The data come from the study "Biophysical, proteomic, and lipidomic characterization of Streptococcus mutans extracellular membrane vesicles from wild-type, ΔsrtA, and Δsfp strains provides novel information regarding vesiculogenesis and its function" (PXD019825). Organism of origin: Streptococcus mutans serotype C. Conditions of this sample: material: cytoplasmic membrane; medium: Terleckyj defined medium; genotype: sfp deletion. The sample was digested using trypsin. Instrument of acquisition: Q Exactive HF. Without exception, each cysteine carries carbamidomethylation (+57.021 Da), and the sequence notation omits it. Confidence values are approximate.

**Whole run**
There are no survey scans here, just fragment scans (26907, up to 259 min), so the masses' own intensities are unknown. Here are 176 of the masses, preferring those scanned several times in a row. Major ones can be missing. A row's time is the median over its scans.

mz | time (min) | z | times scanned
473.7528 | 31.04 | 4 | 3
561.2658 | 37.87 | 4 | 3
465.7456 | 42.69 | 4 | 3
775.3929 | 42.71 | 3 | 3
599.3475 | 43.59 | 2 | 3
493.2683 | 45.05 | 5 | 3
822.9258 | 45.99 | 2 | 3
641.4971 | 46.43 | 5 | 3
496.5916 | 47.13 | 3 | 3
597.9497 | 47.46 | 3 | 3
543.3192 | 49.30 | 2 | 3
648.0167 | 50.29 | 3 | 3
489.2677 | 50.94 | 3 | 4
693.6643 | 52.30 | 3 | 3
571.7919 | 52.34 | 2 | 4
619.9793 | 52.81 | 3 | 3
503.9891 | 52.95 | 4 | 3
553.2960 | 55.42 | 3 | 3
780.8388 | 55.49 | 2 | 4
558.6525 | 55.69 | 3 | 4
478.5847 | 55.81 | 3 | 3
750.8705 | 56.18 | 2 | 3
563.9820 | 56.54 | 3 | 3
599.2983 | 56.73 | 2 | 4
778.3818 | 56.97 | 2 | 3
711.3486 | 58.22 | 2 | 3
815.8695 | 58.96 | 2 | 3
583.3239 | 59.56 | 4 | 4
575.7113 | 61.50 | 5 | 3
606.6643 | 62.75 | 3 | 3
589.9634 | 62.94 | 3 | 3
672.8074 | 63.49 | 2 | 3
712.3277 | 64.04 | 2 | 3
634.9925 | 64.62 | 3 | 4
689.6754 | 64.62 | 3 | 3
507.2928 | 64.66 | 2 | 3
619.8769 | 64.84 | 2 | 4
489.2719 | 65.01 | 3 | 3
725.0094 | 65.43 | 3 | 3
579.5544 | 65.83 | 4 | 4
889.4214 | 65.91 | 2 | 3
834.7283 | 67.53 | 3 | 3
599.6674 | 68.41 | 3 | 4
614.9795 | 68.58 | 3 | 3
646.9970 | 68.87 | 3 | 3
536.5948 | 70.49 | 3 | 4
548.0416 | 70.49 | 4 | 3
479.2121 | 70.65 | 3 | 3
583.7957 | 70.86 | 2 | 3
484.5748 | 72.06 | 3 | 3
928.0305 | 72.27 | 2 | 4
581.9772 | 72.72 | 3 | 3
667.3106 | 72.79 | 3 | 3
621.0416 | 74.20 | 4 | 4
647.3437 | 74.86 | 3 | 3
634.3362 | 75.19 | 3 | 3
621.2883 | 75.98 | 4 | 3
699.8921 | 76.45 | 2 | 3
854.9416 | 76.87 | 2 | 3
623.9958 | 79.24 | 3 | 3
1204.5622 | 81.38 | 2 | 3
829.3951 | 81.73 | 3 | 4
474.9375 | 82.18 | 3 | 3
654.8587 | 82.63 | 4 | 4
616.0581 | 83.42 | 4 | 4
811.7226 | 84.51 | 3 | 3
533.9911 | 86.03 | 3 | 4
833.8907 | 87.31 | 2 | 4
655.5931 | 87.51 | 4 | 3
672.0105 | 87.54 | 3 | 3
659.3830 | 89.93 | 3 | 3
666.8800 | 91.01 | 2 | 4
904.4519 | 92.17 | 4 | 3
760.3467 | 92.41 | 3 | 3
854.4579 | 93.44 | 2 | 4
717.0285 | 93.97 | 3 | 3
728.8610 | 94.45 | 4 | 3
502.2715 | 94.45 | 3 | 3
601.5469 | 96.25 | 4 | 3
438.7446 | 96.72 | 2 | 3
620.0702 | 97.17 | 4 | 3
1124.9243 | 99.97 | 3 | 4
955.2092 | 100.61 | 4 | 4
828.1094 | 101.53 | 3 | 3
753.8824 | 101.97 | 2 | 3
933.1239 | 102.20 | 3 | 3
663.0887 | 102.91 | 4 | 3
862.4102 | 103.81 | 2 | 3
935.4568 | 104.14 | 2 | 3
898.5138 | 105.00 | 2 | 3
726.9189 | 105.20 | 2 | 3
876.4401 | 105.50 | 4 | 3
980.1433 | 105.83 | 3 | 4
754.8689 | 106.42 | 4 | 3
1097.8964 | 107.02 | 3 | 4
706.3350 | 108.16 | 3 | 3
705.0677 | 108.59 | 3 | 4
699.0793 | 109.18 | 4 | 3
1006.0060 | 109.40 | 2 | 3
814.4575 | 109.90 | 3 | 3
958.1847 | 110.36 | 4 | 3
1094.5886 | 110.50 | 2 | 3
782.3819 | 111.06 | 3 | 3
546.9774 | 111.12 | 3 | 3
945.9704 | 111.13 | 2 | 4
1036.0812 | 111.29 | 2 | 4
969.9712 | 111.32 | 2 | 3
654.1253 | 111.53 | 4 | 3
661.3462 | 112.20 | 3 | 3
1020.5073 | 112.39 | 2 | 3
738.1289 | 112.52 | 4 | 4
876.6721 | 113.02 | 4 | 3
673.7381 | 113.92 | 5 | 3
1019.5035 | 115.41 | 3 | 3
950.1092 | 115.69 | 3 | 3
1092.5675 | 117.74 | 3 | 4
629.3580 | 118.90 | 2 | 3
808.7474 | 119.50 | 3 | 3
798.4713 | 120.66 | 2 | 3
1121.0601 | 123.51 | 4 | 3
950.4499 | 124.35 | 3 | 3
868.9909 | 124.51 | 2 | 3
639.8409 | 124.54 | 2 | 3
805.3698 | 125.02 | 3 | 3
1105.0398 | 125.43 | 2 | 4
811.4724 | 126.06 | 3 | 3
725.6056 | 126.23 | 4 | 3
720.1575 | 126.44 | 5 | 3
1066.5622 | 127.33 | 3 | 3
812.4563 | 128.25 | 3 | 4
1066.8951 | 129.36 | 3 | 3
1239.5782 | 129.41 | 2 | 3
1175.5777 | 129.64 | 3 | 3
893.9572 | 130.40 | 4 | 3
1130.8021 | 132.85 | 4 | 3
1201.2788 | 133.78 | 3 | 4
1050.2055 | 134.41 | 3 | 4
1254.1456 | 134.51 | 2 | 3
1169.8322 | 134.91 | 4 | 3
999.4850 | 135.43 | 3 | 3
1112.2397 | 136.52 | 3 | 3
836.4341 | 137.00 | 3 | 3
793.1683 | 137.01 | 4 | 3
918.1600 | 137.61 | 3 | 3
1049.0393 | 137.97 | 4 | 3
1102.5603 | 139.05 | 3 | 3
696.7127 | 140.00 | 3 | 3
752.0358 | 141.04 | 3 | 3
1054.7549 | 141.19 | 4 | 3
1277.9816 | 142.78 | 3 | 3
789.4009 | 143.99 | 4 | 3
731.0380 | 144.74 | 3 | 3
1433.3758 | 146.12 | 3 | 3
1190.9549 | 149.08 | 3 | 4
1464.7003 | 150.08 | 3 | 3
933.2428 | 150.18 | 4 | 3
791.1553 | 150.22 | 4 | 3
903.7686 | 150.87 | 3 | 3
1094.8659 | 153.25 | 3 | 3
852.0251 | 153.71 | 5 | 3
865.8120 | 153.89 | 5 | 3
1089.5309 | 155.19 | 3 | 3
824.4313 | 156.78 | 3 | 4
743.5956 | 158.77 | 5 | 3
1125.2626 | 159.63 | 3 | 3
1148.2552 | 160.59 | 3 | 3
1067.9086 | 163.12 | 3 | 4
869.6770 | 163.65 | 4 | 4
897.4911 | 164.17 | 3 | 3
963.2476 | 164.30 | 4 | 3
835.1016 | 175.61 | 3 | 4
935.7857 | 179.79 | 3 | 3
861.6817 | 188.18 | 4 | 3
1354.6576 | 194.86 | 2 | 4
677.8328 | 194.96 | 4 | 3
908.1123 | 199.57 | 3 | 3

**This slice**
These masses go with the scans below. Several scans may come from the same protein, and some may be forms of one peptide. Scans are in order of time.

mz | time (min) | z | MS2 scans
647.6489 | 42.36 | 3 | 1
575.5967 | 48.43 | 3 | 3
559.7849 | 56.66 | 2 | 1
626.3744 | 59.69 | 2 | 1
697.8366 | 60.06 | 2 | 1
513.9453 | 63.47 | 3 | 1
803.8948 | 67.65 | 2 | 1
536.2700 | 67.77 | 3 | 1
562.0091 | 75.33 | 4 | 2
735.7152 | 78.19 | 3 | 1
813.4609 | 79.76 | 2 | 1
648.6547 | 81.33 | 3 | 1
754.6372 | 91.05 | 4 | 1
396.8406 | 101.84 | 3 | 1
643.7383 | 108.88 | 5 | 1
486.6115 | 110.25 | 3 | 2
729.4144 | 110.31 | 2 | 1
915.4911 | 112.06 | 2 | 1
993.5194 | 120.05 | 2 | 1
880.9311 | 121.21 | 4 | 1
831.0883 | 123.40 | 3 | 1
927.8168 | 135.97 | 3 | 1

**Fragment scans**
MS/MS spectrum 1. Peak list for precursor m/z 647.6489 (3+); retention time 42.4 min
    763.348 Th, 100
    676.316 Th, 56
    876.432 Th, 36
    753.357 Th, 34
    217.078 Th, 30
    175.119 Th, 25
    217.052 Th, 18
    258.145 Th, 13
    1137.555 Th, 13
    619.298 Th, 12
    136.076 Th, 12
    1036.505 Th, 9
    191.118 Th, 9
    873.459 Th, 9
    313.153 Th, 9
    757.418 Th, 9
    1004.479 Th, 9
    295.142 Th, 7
Best candidate: unassigned

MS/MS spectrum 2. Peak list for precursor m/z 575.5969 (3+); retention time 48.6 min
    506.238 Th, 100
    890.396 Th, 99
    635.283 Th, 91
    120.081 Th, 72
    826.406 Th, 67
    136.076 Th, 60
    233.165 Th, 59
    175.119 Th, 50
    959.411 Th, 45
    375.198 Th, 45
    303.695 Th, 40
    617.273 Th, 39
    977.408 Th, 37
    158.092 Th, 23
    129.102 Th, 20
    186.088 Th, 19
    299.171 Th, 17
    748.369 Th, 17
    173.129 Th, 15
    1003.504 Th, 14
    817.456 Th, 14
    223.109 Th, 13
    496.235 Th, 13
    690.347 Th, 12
Best candidate: GGIMHSYSGSLEMAER (prob. 90%)
Source protein: Deoxyribonuclease (SMU_341, Q8DVW9)
Labelled peaks: {"y4": 506.24, "b9": 890.40, "y5": 635.28, "Imm-Y": 136.08, "y1": 175.12, "b10-H2O": 959.41, "y3": 375.20, "y5-H2O": 617.27, "b10": 977.41, "y1-NH3": 158.09, "y6": 748.37, "b5": 496.24}

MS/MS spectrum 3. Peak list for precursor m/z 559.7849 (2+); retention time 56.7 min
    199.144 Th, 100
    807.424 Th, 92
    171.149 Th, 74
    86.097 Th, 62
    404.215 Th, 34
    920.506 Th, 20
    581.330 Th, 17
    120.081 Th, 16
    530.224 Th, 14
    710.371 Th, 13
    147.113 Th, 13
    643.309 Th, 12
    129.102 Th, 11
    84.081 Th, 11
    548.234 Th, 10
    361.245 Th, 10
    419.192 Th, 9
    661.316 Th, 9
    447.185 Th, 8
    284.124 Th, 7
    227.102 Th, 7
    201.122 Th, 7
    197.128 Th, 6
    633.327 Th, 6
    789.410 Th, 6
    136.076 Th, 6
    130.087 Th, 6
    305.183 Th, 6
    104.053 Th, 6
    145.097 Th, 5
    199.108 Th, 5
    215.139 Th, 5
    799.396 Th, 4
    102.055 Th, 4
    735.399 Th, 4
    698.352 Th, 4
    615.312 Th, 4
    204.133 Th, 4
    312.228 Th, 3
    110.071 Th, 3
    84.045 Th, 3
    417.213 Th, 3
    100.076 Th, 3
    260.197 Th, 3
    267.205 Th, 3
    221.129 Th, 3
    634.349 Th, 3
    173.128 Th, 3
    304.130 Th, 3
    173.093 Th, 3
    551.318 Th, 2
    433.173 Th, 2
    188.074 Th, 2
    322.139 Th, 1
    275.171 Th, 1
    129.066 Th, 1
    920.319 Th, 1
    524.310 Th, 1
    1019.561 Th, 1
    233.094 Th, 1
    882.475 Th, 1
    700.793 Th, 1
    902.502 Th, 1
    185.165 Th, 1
Best candidate: ATFTM(+15.99)FVTGK (prob. 90%)
Source protein: PaaI family thioesterase (IGS65_004140, A0AAX1K4K6)
Labelled peaks: {"Imm-F": 120.08, "y1": 147.11, "y1-H2O": 129.10, "Imm-K-NH3": 84.08, "y1-NH3": 130.09, "y3": 305.18, "Imm-M": 104.05, "a2": 145.10, "y7": 799.40, "y7-CH4SO": 735.40, "y6": 698.35, "y2": 204.13, "b2": 173.09, "y5": 551.32, "y8-CH4SO": 882.48}
Another precursor seems to contribute: VVIPEGYTIK [z=2] - b2 199.14, y2 260.20, b3 312.23, y3 361.25, y4 524.31, y5 581.33, y6 710.37, y7 807.42, y8 920.51

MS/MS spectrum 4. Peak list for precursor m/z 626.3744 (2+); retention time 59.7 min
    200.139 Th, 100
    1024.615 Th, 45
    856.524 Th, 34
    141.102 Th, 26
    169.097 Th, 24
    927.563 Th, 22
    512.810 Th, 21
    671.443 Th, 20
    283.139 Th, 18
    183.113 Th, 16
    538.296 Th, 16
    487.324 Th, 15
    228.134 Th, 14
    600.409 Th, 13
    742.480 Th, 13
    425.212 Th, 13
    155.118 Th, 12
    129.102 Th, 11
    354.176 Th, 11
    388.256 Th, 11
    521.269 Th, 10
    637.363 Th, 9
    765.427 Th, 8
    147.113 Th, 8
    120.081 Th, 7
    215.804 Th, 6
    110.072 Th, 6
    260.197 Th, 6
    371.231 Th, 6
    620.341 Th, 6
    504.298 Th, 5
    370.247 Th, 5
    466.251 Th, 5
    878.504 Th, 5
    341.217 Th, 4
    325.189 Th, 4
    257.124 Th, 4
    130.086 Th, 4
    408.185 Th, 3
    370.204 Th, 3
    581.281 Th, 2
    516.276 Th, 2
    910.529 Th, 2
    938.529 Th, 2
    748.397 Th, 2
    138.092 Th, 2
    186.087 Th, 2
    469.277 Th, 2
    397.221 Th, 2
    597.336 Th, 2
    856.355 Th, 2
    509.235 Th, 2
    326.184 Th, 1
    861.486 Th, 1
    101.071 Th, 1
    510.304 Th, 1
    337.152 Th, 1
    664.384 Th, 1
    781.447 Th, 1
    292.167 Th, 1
Best candidate: NLPANAALVQLK (prob. 99%)
Source protein: Methionine import ATP-binding protein MetN (metN, Q93DA2)
Labelled peaks: {"a2": 200.14, "y10": 1024.62, "y8": 856.52, "int PA-CO": 141.10, "int PA": 169.10, "y9": 927.56, "y10 2+": 512.81, "y6": 671.44, "int PAN": 283.14, "int PANAAL": 538.30, "y4": 487.32, "b2": 228.13, "y5": 600.41, "y7": 742.48, "int PANAA": 425.21, "y1-H2O": 129.10, "int PANA": 354.18, "y3": 388.26, "b8": 765.43, "y1": 147.11, "y2": 260.20, "y3-NH3": 371.23, "y10-NH3 2+": 504.30, "y3-H2O": 370.25, "int LVQ": 341.22, "b3": 325.19, "int ANA": 257.12, "y1-NH3": 130.09, "y9-NH3": 910.53, "b8-NH3": 748.40, "int AN": 186.09, "Imm-Q": 101.07}

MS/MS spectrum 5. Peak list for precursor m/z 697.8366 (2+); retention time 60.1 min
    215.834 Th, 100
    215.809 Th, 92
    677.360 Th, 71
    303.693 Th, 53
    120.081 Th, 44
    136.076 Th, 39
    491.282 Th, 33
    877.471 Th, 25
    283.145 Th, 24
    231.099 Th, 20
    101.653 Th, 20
Best candidate: EEMQTVWSSGIK (prob. 90%)
Source protein: DUF3862 domain-containing protein (SMU_1196c, Q8DTX1)
Labelled peaks: {"y6": 677.36, "y5": 491.28, "y8": 877.47, "a2": 231.10}

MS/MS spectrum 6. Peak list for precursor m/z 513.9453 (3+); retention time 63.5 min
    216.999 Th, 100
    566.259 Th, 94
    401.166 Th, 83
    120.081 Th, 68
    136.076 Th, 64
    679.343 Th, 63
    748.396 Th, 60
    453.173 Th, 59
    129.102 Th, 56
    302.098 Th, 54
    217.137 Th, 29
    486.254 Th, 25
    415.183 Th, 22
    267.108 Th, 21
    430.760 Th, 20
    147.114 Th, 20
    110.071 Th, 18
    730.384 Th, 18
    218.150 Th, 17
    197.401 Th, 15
Best candidate: HEADILLGTQMIAK (prob. 99%)
Source protein: Replication restart protein PriA (priA, Q8CWY3)
Labelled peaks: {"b5": 566.26, "b6": 679.34, "y7": 748.40, "b4": 453.17, "y1-H2O": 129.10, "b2": 267.11, "y1": 147.11, "Imm-H": 110.07, "y7-H2O": 730.38, "y2": 218.15}

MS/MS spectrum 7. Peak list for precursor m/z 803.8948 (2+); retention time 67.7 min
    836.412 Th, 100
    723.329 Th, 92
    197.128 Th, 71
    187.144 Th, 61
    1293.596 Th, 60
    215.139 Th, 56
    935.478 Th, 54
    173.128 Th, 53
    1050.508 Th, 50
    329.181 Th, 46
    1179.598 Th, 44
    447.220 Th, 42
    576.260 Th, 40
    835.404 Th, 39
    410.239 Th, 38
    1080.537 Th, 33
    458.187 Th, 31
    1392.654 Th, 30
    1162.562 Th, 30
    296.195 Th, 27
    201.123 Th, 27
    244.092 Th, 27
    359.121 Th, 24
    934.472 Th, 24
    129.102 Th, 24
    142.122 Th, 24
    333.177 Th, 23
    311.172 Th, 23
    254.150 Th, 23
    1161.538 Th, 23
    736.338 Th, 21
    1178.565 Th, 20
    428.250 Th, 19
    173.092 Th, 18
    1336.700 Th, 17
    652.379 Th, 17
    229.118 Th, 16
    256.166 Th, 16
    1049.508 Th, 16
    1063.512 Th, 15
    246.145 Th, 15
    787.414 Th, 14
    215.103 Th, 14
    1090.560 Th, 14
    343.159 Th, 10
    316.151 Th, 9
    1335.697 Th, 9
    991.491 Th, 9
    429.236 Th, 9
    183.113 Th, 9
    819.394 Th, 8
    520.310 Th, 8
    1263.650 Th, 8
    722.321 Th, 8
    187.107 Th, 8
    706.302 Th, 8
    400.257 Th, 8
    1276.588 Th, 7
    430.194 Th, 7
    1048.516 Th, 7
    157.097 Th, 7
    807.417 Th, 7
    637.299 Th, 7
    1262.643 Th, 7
Best candidate: ITVDQDVIFENGEK (prob. 90%)
Source protein: Methionine import ATP-binding protein MetN (metN, Q93DA2)
Labelled peaks: {"y7": 836.41, "y6": 723.33, "b2-H2O": 197.13, "a2": 187.14, "y11": 1293.60, "b2": 215.14, "y8": 935.48, "int TV-CO": 173.13, "y9": 1050.51, "y4": 447.22, "y5": 576.26, "int VDQD": 458.19, "y12": 1392.65, "b3-H2O": 296.20, "int TV": 201.12, "int DQ": 244.09, "int DQD": 359.12, "y1-H2O": 129.10, "y3": 333.18, "y10-NH3": 1161.54, "y10": 1178.57, "int VD": 215.10, "int VDQ": 343.16, "y3-NH3": 316.15, "b4": 429.24, "int TV-H2O": 183.11, "y7-NH3": 819.39, "int VD-CO": 187.11, "y6-NH3": 706.30, "y4-NH3": 430.19}

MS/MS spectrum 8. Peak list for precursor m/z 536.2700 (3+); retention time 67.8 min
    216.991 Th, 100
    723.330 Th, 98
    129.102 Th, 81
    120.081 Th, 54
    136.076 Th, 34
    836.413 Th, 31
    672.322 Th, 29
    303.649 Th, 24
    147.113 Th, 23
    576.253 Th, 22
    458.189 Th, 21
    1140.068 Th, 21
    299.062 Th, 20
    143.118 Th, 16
Best candidate: ITVDQDVIFENGEK (prob. 90%)
Source protein: Methionine import ATP-binding protein MetN (metN, Q93DA2)
Labelled peaks: {"y6": 723.33, "y1-H2O": 129.10, "Imm-F": 120.08, "y7": 836.41, "b6": 672.32, "y1": 147.11, "int VDQD": 458.19}

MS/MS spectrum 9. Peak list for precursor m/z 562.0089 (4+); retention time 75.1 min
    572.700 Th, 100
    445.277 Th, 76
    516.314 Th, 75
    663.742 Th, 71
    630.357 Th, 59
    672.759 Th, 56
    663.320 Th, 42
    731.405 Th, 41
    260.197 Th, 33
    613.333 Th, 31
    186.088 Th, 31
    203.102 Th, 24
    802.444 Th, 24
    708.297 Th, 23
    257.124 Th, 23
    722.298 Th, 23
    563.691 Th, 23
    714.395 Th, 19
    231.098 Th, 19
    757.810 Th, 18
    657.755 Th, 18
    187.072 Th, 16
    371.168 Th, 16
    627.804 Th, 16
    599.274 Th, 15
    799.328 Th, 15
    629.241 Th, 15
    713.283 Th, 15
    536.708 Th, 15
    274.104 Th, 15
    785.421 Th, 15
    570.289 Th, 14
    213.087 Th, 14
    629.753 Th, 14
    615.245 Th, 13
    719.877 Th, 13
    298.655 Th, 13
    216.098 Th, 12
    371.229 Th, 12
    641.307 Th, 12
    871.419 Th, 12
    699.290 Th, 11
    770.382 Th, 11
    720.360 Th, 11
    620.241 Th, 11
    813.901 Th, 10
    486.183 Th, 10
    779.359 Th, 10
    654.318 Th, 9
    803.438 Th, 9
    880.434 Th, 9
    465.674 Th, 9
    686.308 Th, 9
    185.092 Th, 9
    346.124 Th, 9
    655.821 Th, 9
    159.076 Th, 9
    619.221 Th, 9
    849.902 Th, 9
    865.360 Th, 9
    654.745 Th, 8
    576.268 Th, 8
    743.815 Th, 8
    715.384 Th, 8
Best candidate: EGEGDICQDCHKWQNLKK (prob. 60%)
Source protein: ComF family protein (IGS65_005430, A0AAX1JZS1), if the peptide is right
Labelled peaks: {"b2": 187.07, "y12-H2O 2+": 813.90, "a2": 159.08}

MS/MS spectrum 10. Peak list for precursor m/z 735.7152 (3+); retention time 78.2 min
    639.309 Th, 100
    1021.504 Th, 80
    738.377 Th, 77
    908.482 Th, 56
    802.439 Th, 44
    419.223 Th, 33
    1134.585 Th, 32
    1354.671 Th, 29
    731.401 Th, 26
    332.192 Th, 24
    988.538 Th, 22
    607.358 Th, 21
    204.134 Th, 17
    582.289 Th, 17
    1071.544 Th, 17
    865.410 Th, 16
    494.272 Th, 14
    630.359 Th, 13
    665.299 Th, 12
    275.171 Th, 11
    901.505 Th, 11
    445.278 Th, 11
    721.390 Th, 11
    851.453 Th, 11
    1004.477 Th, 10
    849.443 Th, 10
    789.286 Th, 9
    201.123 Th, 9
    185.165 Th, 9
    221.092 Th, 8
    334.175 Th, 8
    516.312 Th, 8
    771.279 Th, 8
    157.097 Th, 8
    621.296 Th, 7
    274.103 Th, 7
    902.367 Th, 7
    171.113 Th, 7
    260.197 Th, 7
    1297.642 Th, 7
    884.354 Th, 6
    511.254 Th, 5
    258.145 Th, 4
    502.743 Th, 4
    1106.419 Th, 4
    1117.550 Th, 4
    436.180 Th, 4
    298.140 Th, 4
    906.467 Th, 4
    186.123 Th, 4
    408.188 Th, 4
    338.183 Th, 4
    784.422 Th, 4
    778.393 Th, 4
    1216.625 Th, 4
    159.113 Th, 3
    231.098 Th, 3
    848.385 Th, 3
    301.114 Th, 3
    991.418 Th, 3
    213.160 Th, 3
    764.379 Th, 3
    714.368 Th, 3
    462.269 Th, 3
Best candidate: GVTVHINQGDIYGIVGYSGAGK (prob. 99%)
Source protein: Methionine import ATP-binding protein MetN (metN, Q93DA2)
Labelled peaks: {"y7": 639.31, "b10": 1021.50, "y8": 738.38, "y10": 908.48, "y5": 419.22, "b11": 1134.59, "b13": 1354.67, "y4": 332.19, "b6": 607.36, "y2": 204.13, "y6": 582.29, "y11": 1071.54, "b5": 494.27, "y3": 275.17, "b7": 721.39, "y9": 851.45, "b10-NH3": 1004.48, "b8": 849.44, "int VT": 201.12, "int IV-CO": 185.17, "int YG": 221.09, "int IYG": 334.18, "b2": 157.10, "y7-H2O": 621.30, "int GI": 171.11, "b12": 1297.64, "b10 2+": 511.25, "b3": 258.15, "b10-NH3 2+": 502.74, "b11-NH3": 1117.55, "b9": 906.47, "y2-H2O": 186.12, "int TVH": 338.18, "int QGD": 301.11, "int IV": 213.16}
Another precursor seems to contribute: SGETEDSTIADISVATNAGQIK [z=3] - y2 260.20, b3 274.10, y4 445.28, y5 516.31, y6 630.36, y7 731.40, y8 802.44, y9 901.51, y10 988.54, b10 991.42

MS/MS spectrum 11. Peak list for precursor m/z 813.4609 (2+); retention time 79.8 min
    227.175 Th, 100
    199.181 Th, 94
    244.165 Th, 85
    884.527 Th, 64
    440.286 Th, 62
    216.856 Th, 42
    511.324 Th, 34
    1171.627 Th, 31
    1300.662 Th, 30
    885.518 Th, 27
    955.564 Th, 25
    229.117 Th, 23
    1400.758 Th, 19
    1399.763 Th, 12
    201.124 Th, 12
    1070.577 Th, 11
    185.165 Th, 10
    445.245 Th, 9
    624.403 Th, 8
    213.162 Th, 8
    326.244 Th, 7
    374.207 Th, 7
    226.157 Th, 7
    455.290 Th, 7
Best candidate: ILVETDAPYLAPVPK (prob. 99%)
Source protein: Deoxyribonuclease (SMU_341, Q8DVW9)
Labelled peaks: {"b2": 227.18, "a2": 199.18, "y2": 244.17, "y8": 884.53, "y4": 440.29, "y5": 511.32, "y11": 1171.63, "y12": 1300.66, "y9": 955.56, "int VE": 229.12, "y13 isotope": 1400.76, "y13": 1399.76, "int VE-CO": 201.12, "y10": 1070.58, "int APYL": 445.25, "y6": 624.40, "b3": 326.24, "int PYL": 374.21, "y2-H2O": 226.16, "b4": 455.29}

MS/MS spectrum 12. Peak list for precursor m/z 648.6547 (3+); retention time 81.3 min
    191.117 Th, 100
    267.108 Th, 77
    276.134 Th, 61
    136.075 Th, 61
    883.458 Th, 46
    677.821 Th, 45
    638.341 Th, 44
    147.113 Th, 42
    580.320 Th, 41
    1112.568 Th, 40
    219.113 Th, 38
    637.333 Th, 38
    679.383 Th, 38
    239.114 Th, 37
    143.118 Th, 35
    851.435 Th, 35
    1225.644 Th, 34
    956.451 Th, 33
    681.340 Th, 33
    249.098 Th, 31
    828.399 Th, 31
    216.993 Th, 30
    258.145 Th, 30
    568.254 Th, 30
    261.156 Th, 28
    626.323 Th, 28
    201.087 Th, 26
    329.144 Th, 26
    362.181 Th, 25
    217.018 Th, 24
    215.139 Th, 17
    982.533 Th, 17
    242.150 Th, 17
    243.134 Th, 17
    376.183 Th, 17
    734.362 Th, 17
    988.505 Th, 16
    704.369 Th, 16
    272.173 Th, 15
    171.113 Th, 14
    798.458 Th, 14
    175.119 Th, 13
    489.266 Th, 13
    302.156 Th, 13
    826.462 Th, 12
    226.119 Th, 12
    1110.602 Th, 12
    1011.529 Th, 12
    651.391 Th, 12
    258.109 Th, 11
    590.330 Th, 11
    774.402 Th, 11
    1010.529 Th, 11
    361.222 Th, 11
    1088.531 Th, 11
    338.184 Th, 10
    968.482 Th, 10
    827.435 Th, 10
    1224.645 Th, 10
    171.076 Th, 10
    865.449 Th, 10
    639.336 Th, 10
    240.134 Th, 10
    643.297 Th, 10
Best candidate: HEIGMIFQHFNLMAQK (prob. 90%)
Source protein: Methionine import ATP-binding protein MetN (metN, Q93DA2)
Labelled peaks: {"b2": 267.11, "b11 2+": 677.82, "y1": 147.11, "b4 2+": 219.11, "a2": 239.11, "y7": 851.44, "b8": 956.45, "b6": 681.34, "b2-H2O": 249.10, "b7": 828.40, "y2-NH3": 258.15, "b5": 568.25, "b3-H2O": 362.18, "b12 2+": 734.36, "y8": 988.51, "y6": 704.37, "y5": 590.33}

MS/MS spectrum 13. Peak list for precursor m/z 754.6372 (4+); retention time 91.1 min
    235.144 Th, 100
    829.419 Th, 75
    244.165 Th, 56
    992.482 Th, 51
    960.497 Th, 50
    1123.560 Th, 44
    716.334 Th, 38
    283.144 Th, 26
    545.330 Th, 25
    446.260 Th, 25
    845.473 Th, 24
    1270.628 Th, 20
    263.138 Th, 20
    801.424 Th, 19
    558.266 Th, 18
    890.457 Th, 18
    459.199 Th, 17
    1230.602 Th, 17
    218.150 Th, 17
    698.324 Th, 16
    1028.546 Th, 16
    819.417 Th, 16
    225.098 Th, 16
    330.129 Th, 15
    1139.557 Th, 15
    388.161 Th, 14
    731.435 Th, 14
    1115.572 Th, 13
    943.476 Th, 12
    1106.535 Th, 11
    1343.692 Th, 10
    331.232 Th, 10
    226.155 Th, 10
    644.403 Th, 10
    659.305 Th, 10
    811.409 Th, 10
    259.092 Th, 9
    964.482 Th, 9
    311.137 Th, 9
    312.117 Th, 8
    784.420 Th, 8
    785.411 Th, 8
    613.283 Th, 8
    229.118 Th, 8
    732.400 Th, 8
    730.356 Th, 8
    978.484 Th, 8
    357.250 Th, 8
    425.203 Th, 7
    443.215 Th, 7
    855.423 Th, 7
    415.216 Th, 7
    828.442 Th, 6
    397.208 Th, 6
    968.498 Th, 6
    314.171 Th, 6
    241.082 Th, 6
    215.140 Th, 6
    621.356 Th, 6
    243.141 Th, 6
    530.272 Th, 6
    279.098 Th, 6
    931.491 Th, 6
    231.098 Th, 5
Best candidate: YVEEALLNKPEEEKIDSPFYTYLPK (prob. 90%)
Source protein: DUF4071 domain-containing protein (SMU_606, Q8DV93)
Labelled peaks: {"a2": 235.14, "y2": 244.17, "b2": 263.14, "y10": 1230.60, "y8": 1028.55, "int EEA": 330.13, "y9": 1115.57, "y11": 1343.69, "y2-H2O": 226.16, "int EEA-H2O": 312.12, "y6": 784.42, "int PEEEK": 613.28, "y16 2+": 978.48, "y3": 357.25, "int EEAL": 443.22, "int EAL": 314.17, "y5": 621.36, "y7": 931.49}
Another precursor seems to contribute: SHYAVTGLYFYDNSVVDIAK [z=3] - y2 218.15, b2 225.10, y3 331.23, b3 388.16, y4 446.26, b4 459.20, y5 545.33, b5 558.27, b7 716.33, b8 829.42, y8 845.47, y9 960.50, b9 992.48, y10 1123.56, b10 1139.56, y11 1270.63

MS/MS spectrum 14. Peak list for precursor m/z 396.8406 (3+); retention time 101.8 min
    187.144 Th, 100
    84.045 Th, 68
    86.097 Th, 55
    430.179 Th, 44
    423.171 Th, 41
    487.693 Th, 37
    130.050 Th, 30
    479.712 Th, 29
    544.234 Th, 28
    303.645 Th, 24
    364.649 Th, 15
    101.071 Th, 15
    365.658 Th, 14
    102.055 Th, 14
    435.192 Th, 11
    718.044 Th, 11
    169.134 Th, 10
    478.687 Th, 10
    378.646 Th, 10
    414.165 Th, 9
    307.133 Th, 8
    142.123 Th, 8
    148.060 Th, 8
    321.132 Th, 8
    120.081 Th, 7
Best candidate: no confident match

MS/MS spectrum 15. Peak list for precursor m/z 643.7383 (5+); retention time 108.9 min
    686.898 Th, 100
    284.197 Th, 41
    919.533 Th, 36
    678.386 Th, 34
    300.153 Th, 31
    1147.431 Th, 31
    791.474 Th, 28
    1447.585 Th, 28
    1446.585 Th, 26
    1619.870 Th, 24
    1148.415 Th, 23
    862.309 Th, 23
Best candidate: VIALGEIGLDYHWMEDPKEVQIEVFKR (prob. 60%)
Source protein: Deoxyribonuclease (SMU_341, Q8DVW9), if the peptide is right
Labelled peaks: {"y11 2+": 686.90, "b3": 284.20, "y7": 919.53, "y5": 678.39, "int LGE": 300.15, "y6": 791.47}

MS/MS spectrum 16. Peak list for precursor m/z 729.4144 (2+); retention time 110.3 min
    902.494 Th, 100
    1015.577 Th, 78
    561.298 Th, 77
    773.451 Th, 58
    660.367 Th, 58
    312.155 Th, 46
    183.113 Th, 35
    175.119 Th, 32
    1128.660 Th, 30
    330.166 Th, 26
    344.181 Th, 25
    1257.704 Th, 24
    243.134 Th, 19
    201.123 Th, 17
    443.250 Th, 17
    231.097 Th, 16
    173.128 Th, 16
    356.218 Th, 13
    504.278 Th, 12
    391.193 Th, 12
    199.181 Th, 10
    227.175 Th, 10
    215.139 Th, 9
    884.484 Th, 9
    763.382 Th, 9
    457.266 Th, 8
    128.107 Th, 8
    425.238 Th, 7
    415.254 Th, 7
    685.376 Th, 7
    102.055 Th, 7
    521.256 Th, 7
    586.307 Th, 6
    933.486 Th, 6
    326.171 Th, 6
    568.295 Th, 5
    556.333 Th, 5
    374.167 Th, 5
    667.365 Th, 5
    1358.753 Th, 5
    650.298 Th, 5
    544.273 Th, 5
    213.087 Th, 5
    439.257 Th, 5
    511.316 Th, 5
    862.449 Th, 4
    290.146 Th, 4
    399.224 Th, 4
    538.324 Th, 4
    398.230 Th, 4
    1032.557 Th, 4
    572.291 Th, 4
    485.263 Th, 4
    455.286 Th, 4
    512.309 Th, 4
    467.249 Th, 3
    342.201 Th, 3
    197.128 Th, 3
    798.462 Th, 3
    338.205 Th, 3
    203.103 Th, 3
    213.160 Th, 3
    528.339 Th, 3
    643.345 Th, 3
Best candidate: VTELLELVGLTDR (prob. 99%)
Source protein: Methionine import ATP-binding protein MetN (metN, Q93DA2)
Labelled peaks: {"y8": 902.49, "y9": 1015.58, "y5": 561.30, "y7": 773.45, "y6": 660.37, "b3-H2O": 312.16, "b2-H2O": 183.11, "y1": 175.12, "y10": 1128.66, "b3": 330.17, "int TEL": 344.18, "y11": 1257.70, "int EL": 243.13, "b2": 201.12, "b4": 443.25, "int TE": 231.10, "a2": 173.13, "int ELL": 356.22, "y4": 504.28, "y3": 391.19, "int LT": 215.14, "y8-H2O": 884.48, "int TELL": 457.27, "b4-H2O": 425.24, "a4": 415.25, "b6": 685.38, "Imm-E": 102.06, "int TEL-H2O": 326.17, "b5": 556.33, "y3-NH3": 374.17, "b6-H2O": 667.37, "y12": 1358.75, "y5-NH3": 544.27, "int TE-H2O": 213.09, "y2": 290.15, "int ELVG": 399.22, "b5-H2O": 538.32, "int ELLE": 485.26, "int LELV": 455.29, "int ELV": 342.20, "int LT-H2O": 197.13, "b7": 798.46, "int ELL-H2O": 338.21, "int TE-CO": 203.10, "int LV": 213.16, "a5": 528.34, "y6-NH3": 643.35}
Another precursor seems to contribute: IIGIDLGTTNSAVAVLEGTESK [z=3] - b2 227.18, b5 512.31, y5 521.26, y6 650.30, y7 763.38, y8 862.45, y9 933.49, y10 1032.56

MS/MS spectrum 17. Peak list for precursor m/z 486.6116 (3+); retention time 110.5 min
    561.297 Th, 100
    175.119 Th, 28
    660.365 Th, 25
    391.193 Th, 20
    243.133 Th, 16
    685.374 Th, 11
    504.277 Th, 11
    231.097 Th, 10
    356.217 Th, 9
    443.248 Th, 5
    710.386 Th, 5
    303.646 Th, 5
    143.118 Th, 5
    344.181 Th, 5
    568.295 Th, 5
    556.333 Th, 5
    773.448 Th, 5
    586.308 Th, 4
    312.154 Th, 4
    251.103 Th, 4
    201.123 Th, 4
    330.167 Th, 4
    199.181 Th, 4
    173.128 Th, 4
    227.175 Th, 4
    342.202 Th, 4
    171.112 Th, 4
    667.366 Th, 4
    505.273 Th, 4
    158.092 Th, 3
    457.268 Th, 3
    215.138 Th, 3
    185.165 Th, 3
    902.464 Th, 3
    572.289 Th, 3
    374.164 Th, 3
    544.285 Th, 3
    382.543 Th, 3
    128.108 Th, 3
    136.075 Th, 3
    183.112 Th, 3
The same neutral mass as scan 16, at another charge and at about the same time. Recurring here: scan 16's b5, b6, y1, y3, y4, y5, y6 and y7.
Best candidate: VTELLELVGLTDR (prob. 99%)
Source protein: Methionine import ATP-binding protein MetN (metN, Q93DA2)
Labelled peaks: {"y5": 561.30, "y1": 175.12, "y6": 660.37, "y3": 391.19, "int EL": 243.13, "b6": 685.37, "y4": 504.28, "int TE": 231.10, "int ELL": 356.22, "b4": 443.25, "int GL-CO": 143.12, "int TEL": 344.18, "b5": 556.33, "y7": 773.45, "b3-H2O": 312.15, "b2": 201.12, "b3": 330.17, "int LL-CO": 199.18, "a2": 173.13, "int LL": 227.18, "int ELV": 342.20, "int GL": 171.11, "b6-H2O": 667.37, "y1-NH3": 158.09, "int TELL": 457.27, "int LT": 215.14, "y3-NH3": 374.16, "b2-H2O": 183.11}

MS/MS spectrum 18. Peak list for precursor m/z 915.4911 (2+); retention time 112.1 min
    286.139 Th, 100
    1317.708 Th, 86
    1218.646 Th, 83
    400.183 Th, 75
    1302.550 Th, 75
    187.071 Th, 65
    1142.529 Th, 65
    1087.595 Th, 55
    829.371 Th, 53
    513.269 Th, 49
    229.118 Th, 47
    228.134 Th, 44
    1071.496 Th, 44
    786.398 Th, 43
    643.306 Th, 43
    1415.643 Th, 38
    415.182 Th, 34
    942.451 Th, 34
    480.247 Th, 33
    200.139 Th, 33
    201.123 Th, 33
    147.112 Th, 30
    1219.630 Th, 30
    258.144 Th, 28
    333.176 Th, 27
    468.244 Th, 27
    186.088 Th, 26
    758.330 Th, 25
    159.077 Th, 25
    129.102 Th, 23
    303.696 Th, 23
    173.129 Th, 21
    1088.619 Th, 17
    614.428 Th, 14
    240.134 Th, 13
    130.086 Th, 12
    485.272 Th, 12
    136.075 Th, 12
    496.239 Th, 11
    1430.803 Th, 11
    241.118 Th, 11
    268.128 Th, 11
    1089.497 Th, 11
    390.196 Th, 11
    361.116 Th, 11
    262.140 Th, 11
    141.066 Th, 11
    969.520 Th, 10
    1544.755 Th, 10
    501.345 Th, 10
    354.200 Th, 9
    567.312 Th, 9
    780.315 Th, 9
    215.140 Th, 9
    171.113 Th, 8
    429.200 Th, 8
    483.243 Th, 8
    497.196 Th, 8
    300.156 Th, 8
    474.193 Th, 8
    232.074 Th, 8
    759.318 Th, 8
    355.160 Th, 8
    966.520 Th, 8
Best candidate: DGLNIVMTQEDLQLLK (prob. 99%)
Source protein: 6-phospho-beta-glucosidase (IGS65_002750, A0AAX1K4K0)
Labelled peaks: {"b3": 286.14, "y11": 1317.71, "y10": 1218.65, "b4": 400.18, "y9": 1087.60, "b5": 513.27, "y1": 147.11, "a3": 258.14, "y1-H2O": 129.10, "y5": 614.43, "y1-NH3": 130.09, "y8-NH3 2+": 485.27, "b5-NH3": 496.24, "y12": 1430.80, "b3-H2O": 268.13, "y8-NH3": 969.52, "y4": 501.35}
Another precursor seems to contribute: GEVELCAEIADYFADK [z=2] - b2 187.07, y2 262.14, y3 333.18, b4 415.18, y4 480.25, y5 643.31, y7 829.37, y9 1071.50

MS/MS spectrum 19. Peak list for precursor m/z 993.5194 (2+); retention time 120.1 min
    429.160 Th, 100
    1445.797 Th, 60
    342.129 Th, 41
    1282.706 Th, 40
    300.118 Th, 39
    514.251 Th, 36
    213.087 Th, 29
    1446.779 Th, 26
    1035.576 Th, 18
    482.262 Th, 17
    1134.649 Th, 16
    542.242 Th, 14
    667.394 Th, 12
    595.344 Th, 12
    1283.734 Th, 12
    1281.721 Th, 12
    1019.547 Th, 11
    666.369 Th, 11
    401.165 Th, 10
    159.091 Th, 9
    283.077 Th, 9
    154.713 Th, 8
Best candidate: SPDEIYFVQQLALATYK (prob. 99%)
Source protein: DUF4071 domain-containing protein (SMU_606, Q8DV93)
Labelled peaks: {"b4": 429.16, "int PDE": 342.13, "b3": 300.12, "a5": 514.25, "int PD": 213.09, "y9": 1035.58, "y4": 482.26, "y10": 1134.65, "b5": 542.24, "y5": 595.34, "y11": 1281.72, "y6": 666.37, "a4": 401.17}

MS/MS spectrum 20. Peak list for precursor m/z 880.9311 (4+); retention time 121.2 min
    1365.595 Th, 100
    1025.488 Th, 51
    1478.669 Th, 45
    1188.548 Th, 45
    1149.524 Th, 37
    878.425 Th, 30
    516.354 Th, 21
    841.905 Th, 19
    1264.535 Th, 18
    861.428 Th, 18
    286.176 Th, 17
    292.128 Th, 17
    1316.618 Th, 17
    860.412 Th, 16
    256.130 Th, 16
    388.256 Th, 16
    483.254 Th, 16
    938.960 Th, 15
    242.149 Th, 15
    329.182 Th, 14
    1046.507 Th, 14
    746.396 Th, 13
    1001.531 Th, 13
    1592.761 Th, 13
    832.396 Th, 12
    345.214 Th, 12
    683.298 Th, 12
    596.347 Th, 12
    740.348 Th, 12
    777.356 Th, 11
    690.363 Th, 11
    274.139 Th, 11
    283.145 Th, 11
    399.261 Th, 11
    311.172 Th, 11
Best candidate: IGKEDFTSFYQLSQLTALITDCQDDDKLQK (prob. 90%)
Source protein: Lactose phosphotransferase system repressor (lacR, P26422)
Labelled peaks: {"y11": 1365.60, "b9": 1025.49, "y12": 1478.67, "b10": 1188.55, "y9": 1149.52, "b8": 878.43, "y4": 516.35, "y10": 1264.54, "y7": 861.43, "int LTA": 286.18, "int YQ": 292.13, "b11": 1316.62, "b8-H2O": 860.41, "y3": 388.26, "y16 2+": 938.96, "int QL": 242.15, "int QLS": 329.18, "y18 2+": 1046.51, "y6": 746.40, "y11 2+": 683.30, "int LTAL": 399.26, "int QLS-H2O": 311.17}

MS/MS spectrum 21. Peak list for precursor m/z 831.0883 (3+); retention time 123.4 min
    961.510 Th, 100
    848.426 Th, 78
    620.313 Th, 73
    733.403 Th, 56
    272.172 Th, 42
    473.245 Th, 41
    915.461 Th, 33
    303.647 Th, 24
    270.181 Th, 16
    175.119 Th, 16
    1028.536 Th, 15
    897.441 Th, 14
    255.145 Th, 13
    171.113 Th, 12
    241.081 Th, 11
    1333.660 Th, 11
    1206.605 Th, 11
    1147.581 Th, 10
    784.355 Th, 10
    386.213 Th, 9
Best candidate: VAVMQEGSLIEEGSVLDIFSNPR via the M+1 peak (prob. 99%)
Source protein: Methionine import ATP-binding protein MetN (metN, Q93DA2)
Labelled peaks: {"y8": 961.51, "y7": 848.43, "y5": 620.31, "y6": 733.40, "y2": 272.17, "y4": 473.25, "b9": 915.46, "b3": 270.18, "y1": 175.12, "b10": 1028.54, "b9-H2O": 897.44, "y2-NH3": 255.15, "b2": 171.11, "y12": 1333.66, "b8-H2O": 784.36, "y3": 386.21}

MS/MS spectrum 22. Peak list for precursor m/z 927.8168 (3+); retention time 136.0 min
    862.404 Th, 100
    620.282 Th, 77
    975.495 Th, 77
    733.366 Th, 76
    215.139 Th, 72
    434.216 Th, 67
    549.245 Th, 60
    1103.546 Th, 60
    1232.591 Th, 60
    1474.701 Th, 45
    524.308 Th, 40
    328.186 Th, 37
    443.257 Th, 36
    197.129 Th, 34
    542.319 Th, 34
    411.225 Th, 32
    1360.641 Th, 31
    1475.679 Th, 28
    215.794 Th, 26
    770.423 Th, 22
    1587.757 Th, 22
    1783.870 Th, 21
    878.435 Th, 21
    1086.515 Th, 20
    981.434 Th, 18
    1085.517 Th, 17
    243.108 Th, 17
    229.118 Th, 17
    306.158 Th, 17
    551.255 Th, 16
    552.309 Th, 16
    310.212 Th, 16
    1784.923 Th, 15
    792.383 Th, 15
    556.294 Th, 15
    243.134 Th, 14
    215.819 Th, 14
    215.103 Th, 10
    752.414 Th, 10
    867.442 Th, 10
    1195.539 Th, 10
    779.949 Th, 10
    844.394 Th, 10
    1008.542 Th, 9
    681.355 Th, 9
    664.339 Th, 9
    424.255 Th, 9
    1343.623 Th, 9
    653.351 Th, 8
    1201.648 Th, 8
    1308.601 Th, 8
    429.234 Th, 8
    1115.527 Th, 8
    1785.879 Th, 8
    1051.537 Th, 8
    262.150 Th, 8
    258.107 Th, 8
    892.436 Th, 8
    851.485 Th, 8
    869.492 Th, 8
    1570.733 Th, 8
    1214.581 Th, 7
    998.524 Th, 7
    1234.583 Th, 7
Best candidate: TIIDVLDVEPVLNQEQLELADQMR (prob. 99%)
Source protein: Replication restart protein PriA (priA, Q8CWY3)
Labelled peaks: {"y7": 862.40, "y5": 620.28, "y8": 975.50, "y6": 733.37, "b2": 215.14, "y3": 434.22, "y4": 549.25, "y9": 1103.55, "y10": 1232.59, "y12": 1474.70, "b5-H2O": 524.31, "int IDV": 328.19, "b4": 443.26, "b2-H2O": 197.13, "b5": 542.32, "y11": 1360.64, "b7": 770.42, "y13": 1587.76, "y15": 1783.87, "y9-NH3": 1086.52, "int NQ": 243.11, "int ID": 229.12, "y2": 306.16, "int PVLNQ": 552.31, "b3-H2O": 310.21, "int LE": 243.13, "int DV": 215.10, "b7-H2O": 752.41, "y7-H2O": 844.39, "int PVLNQE": 681.36, "int PVLN": 424.26, "y11-NH3": 1343.62, "int QE": 258.11, "y15 2+": 892.44, "b8-H2O": 851.49, "b8": 869.49, "y13-NH3": 1570.73, "y10-H2O": 1214.58, "b9": 998.52}

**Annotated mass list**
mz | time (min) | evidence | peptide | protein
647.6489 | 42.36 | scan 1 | unassigned | -
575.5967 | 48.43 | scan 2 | GGIMHSYSGSLEMAER | Deoxyribonuclease (Q8DVW9)
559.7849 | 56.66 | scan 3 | ATFTM(+15.99)FVTGK | PaaI family thioesterase (A0AAX1K4K6)
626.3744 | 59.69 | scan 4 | NLPANAALVQLK | metN
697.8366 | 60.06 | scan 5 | EEMQTVWSSGIK | DUF3862 domain-containing protein (Q8DTX1)
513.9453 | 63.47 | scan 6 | HEADILLGTQMIAK | priA
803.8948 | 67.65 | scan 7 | ITVDQDVIFENGEK | metN
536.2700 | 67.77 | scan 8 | ITVDQDVIFENGEK | metN
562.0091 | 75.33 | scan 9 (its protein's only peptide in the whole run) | EGEGDICQDCHKWQNLKK (uncertain) | ComF family protein (A0AAX1JZS1), if the peptide is right (rests on one peptide)
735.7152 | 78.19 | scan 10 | GVTVHINQGDIYGIVGYSGAGK | metN
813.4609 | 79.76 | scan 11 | ILVETDAPYLAPVPK | Deoxyribonuclease (Q8DVW9)
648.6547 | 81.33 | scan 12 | HEIGMIFQHFNLMAQK | metN
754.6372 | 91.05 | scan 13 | YVEEALLNKPEEEKIDSPFYTYLPK | DUF4071 domain-containing protein (Q8DV93)
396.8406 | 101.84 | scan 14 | unassigned | -
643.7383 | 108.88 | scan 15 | VIALGEIGLDYHWMEDPKEVQIEVFKR (uncertain) | Deoxyribonuclease (Q8DVW9), if the peptide is right
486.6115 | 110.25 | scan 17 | VTELLELVGLTDR | metN
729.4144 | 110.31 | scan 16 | VTELLELVGLTDR | metN
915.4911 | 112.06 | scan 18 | DGLNIVMTQEDLQLLK | 6-phospho-beta-glucosidase (A0AAX1K4K0)
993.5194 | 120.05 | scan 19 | SPDEIYFVQQLALATYK | DUF4071 domain-containing protein (Q8DV93)
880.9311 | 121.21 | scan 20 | IGKEDFTSFYQLSQLTALITDCQDDDKLQK | lacR
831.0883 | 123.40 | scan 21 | VAVMQEGSLIEEGSVLDIFSNPR via the M+1 peak | metN
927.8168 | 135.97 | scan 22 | TIIDVLDVEPVLNQEQLELADQMR | priA

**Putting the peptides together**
- Scans 2 and 11: 2 peptides of Deoxyribonuclease (SMU_341, Q8DVW9). These scans cover residues 192-207 and 241-255 of its 299 residues. Scan 15 may belong here too.
- Scans 4, 7, 8, 10, 12, 16, 17 and 21: 6 peptides of Methionine import ATP-binding protein MetN (metN, Q93DA2). These scans cover residues 27-48, 66-79, 91-106, 130-142, 220-242 and 271-282 of its 354 residues.
- Scans 6 and 22: 2 peptides of Replication restart protein PriA (priA, Q8CWY3). These scans cover residues 66-89 and 595-608 of its 794 residues.
- Scans 13 and 19: 2 peptides of DUF4071 domain-containing protein (SMU_606, Q8DV93). These scans cover residues 145-169 and 223-239 of its 415 residues.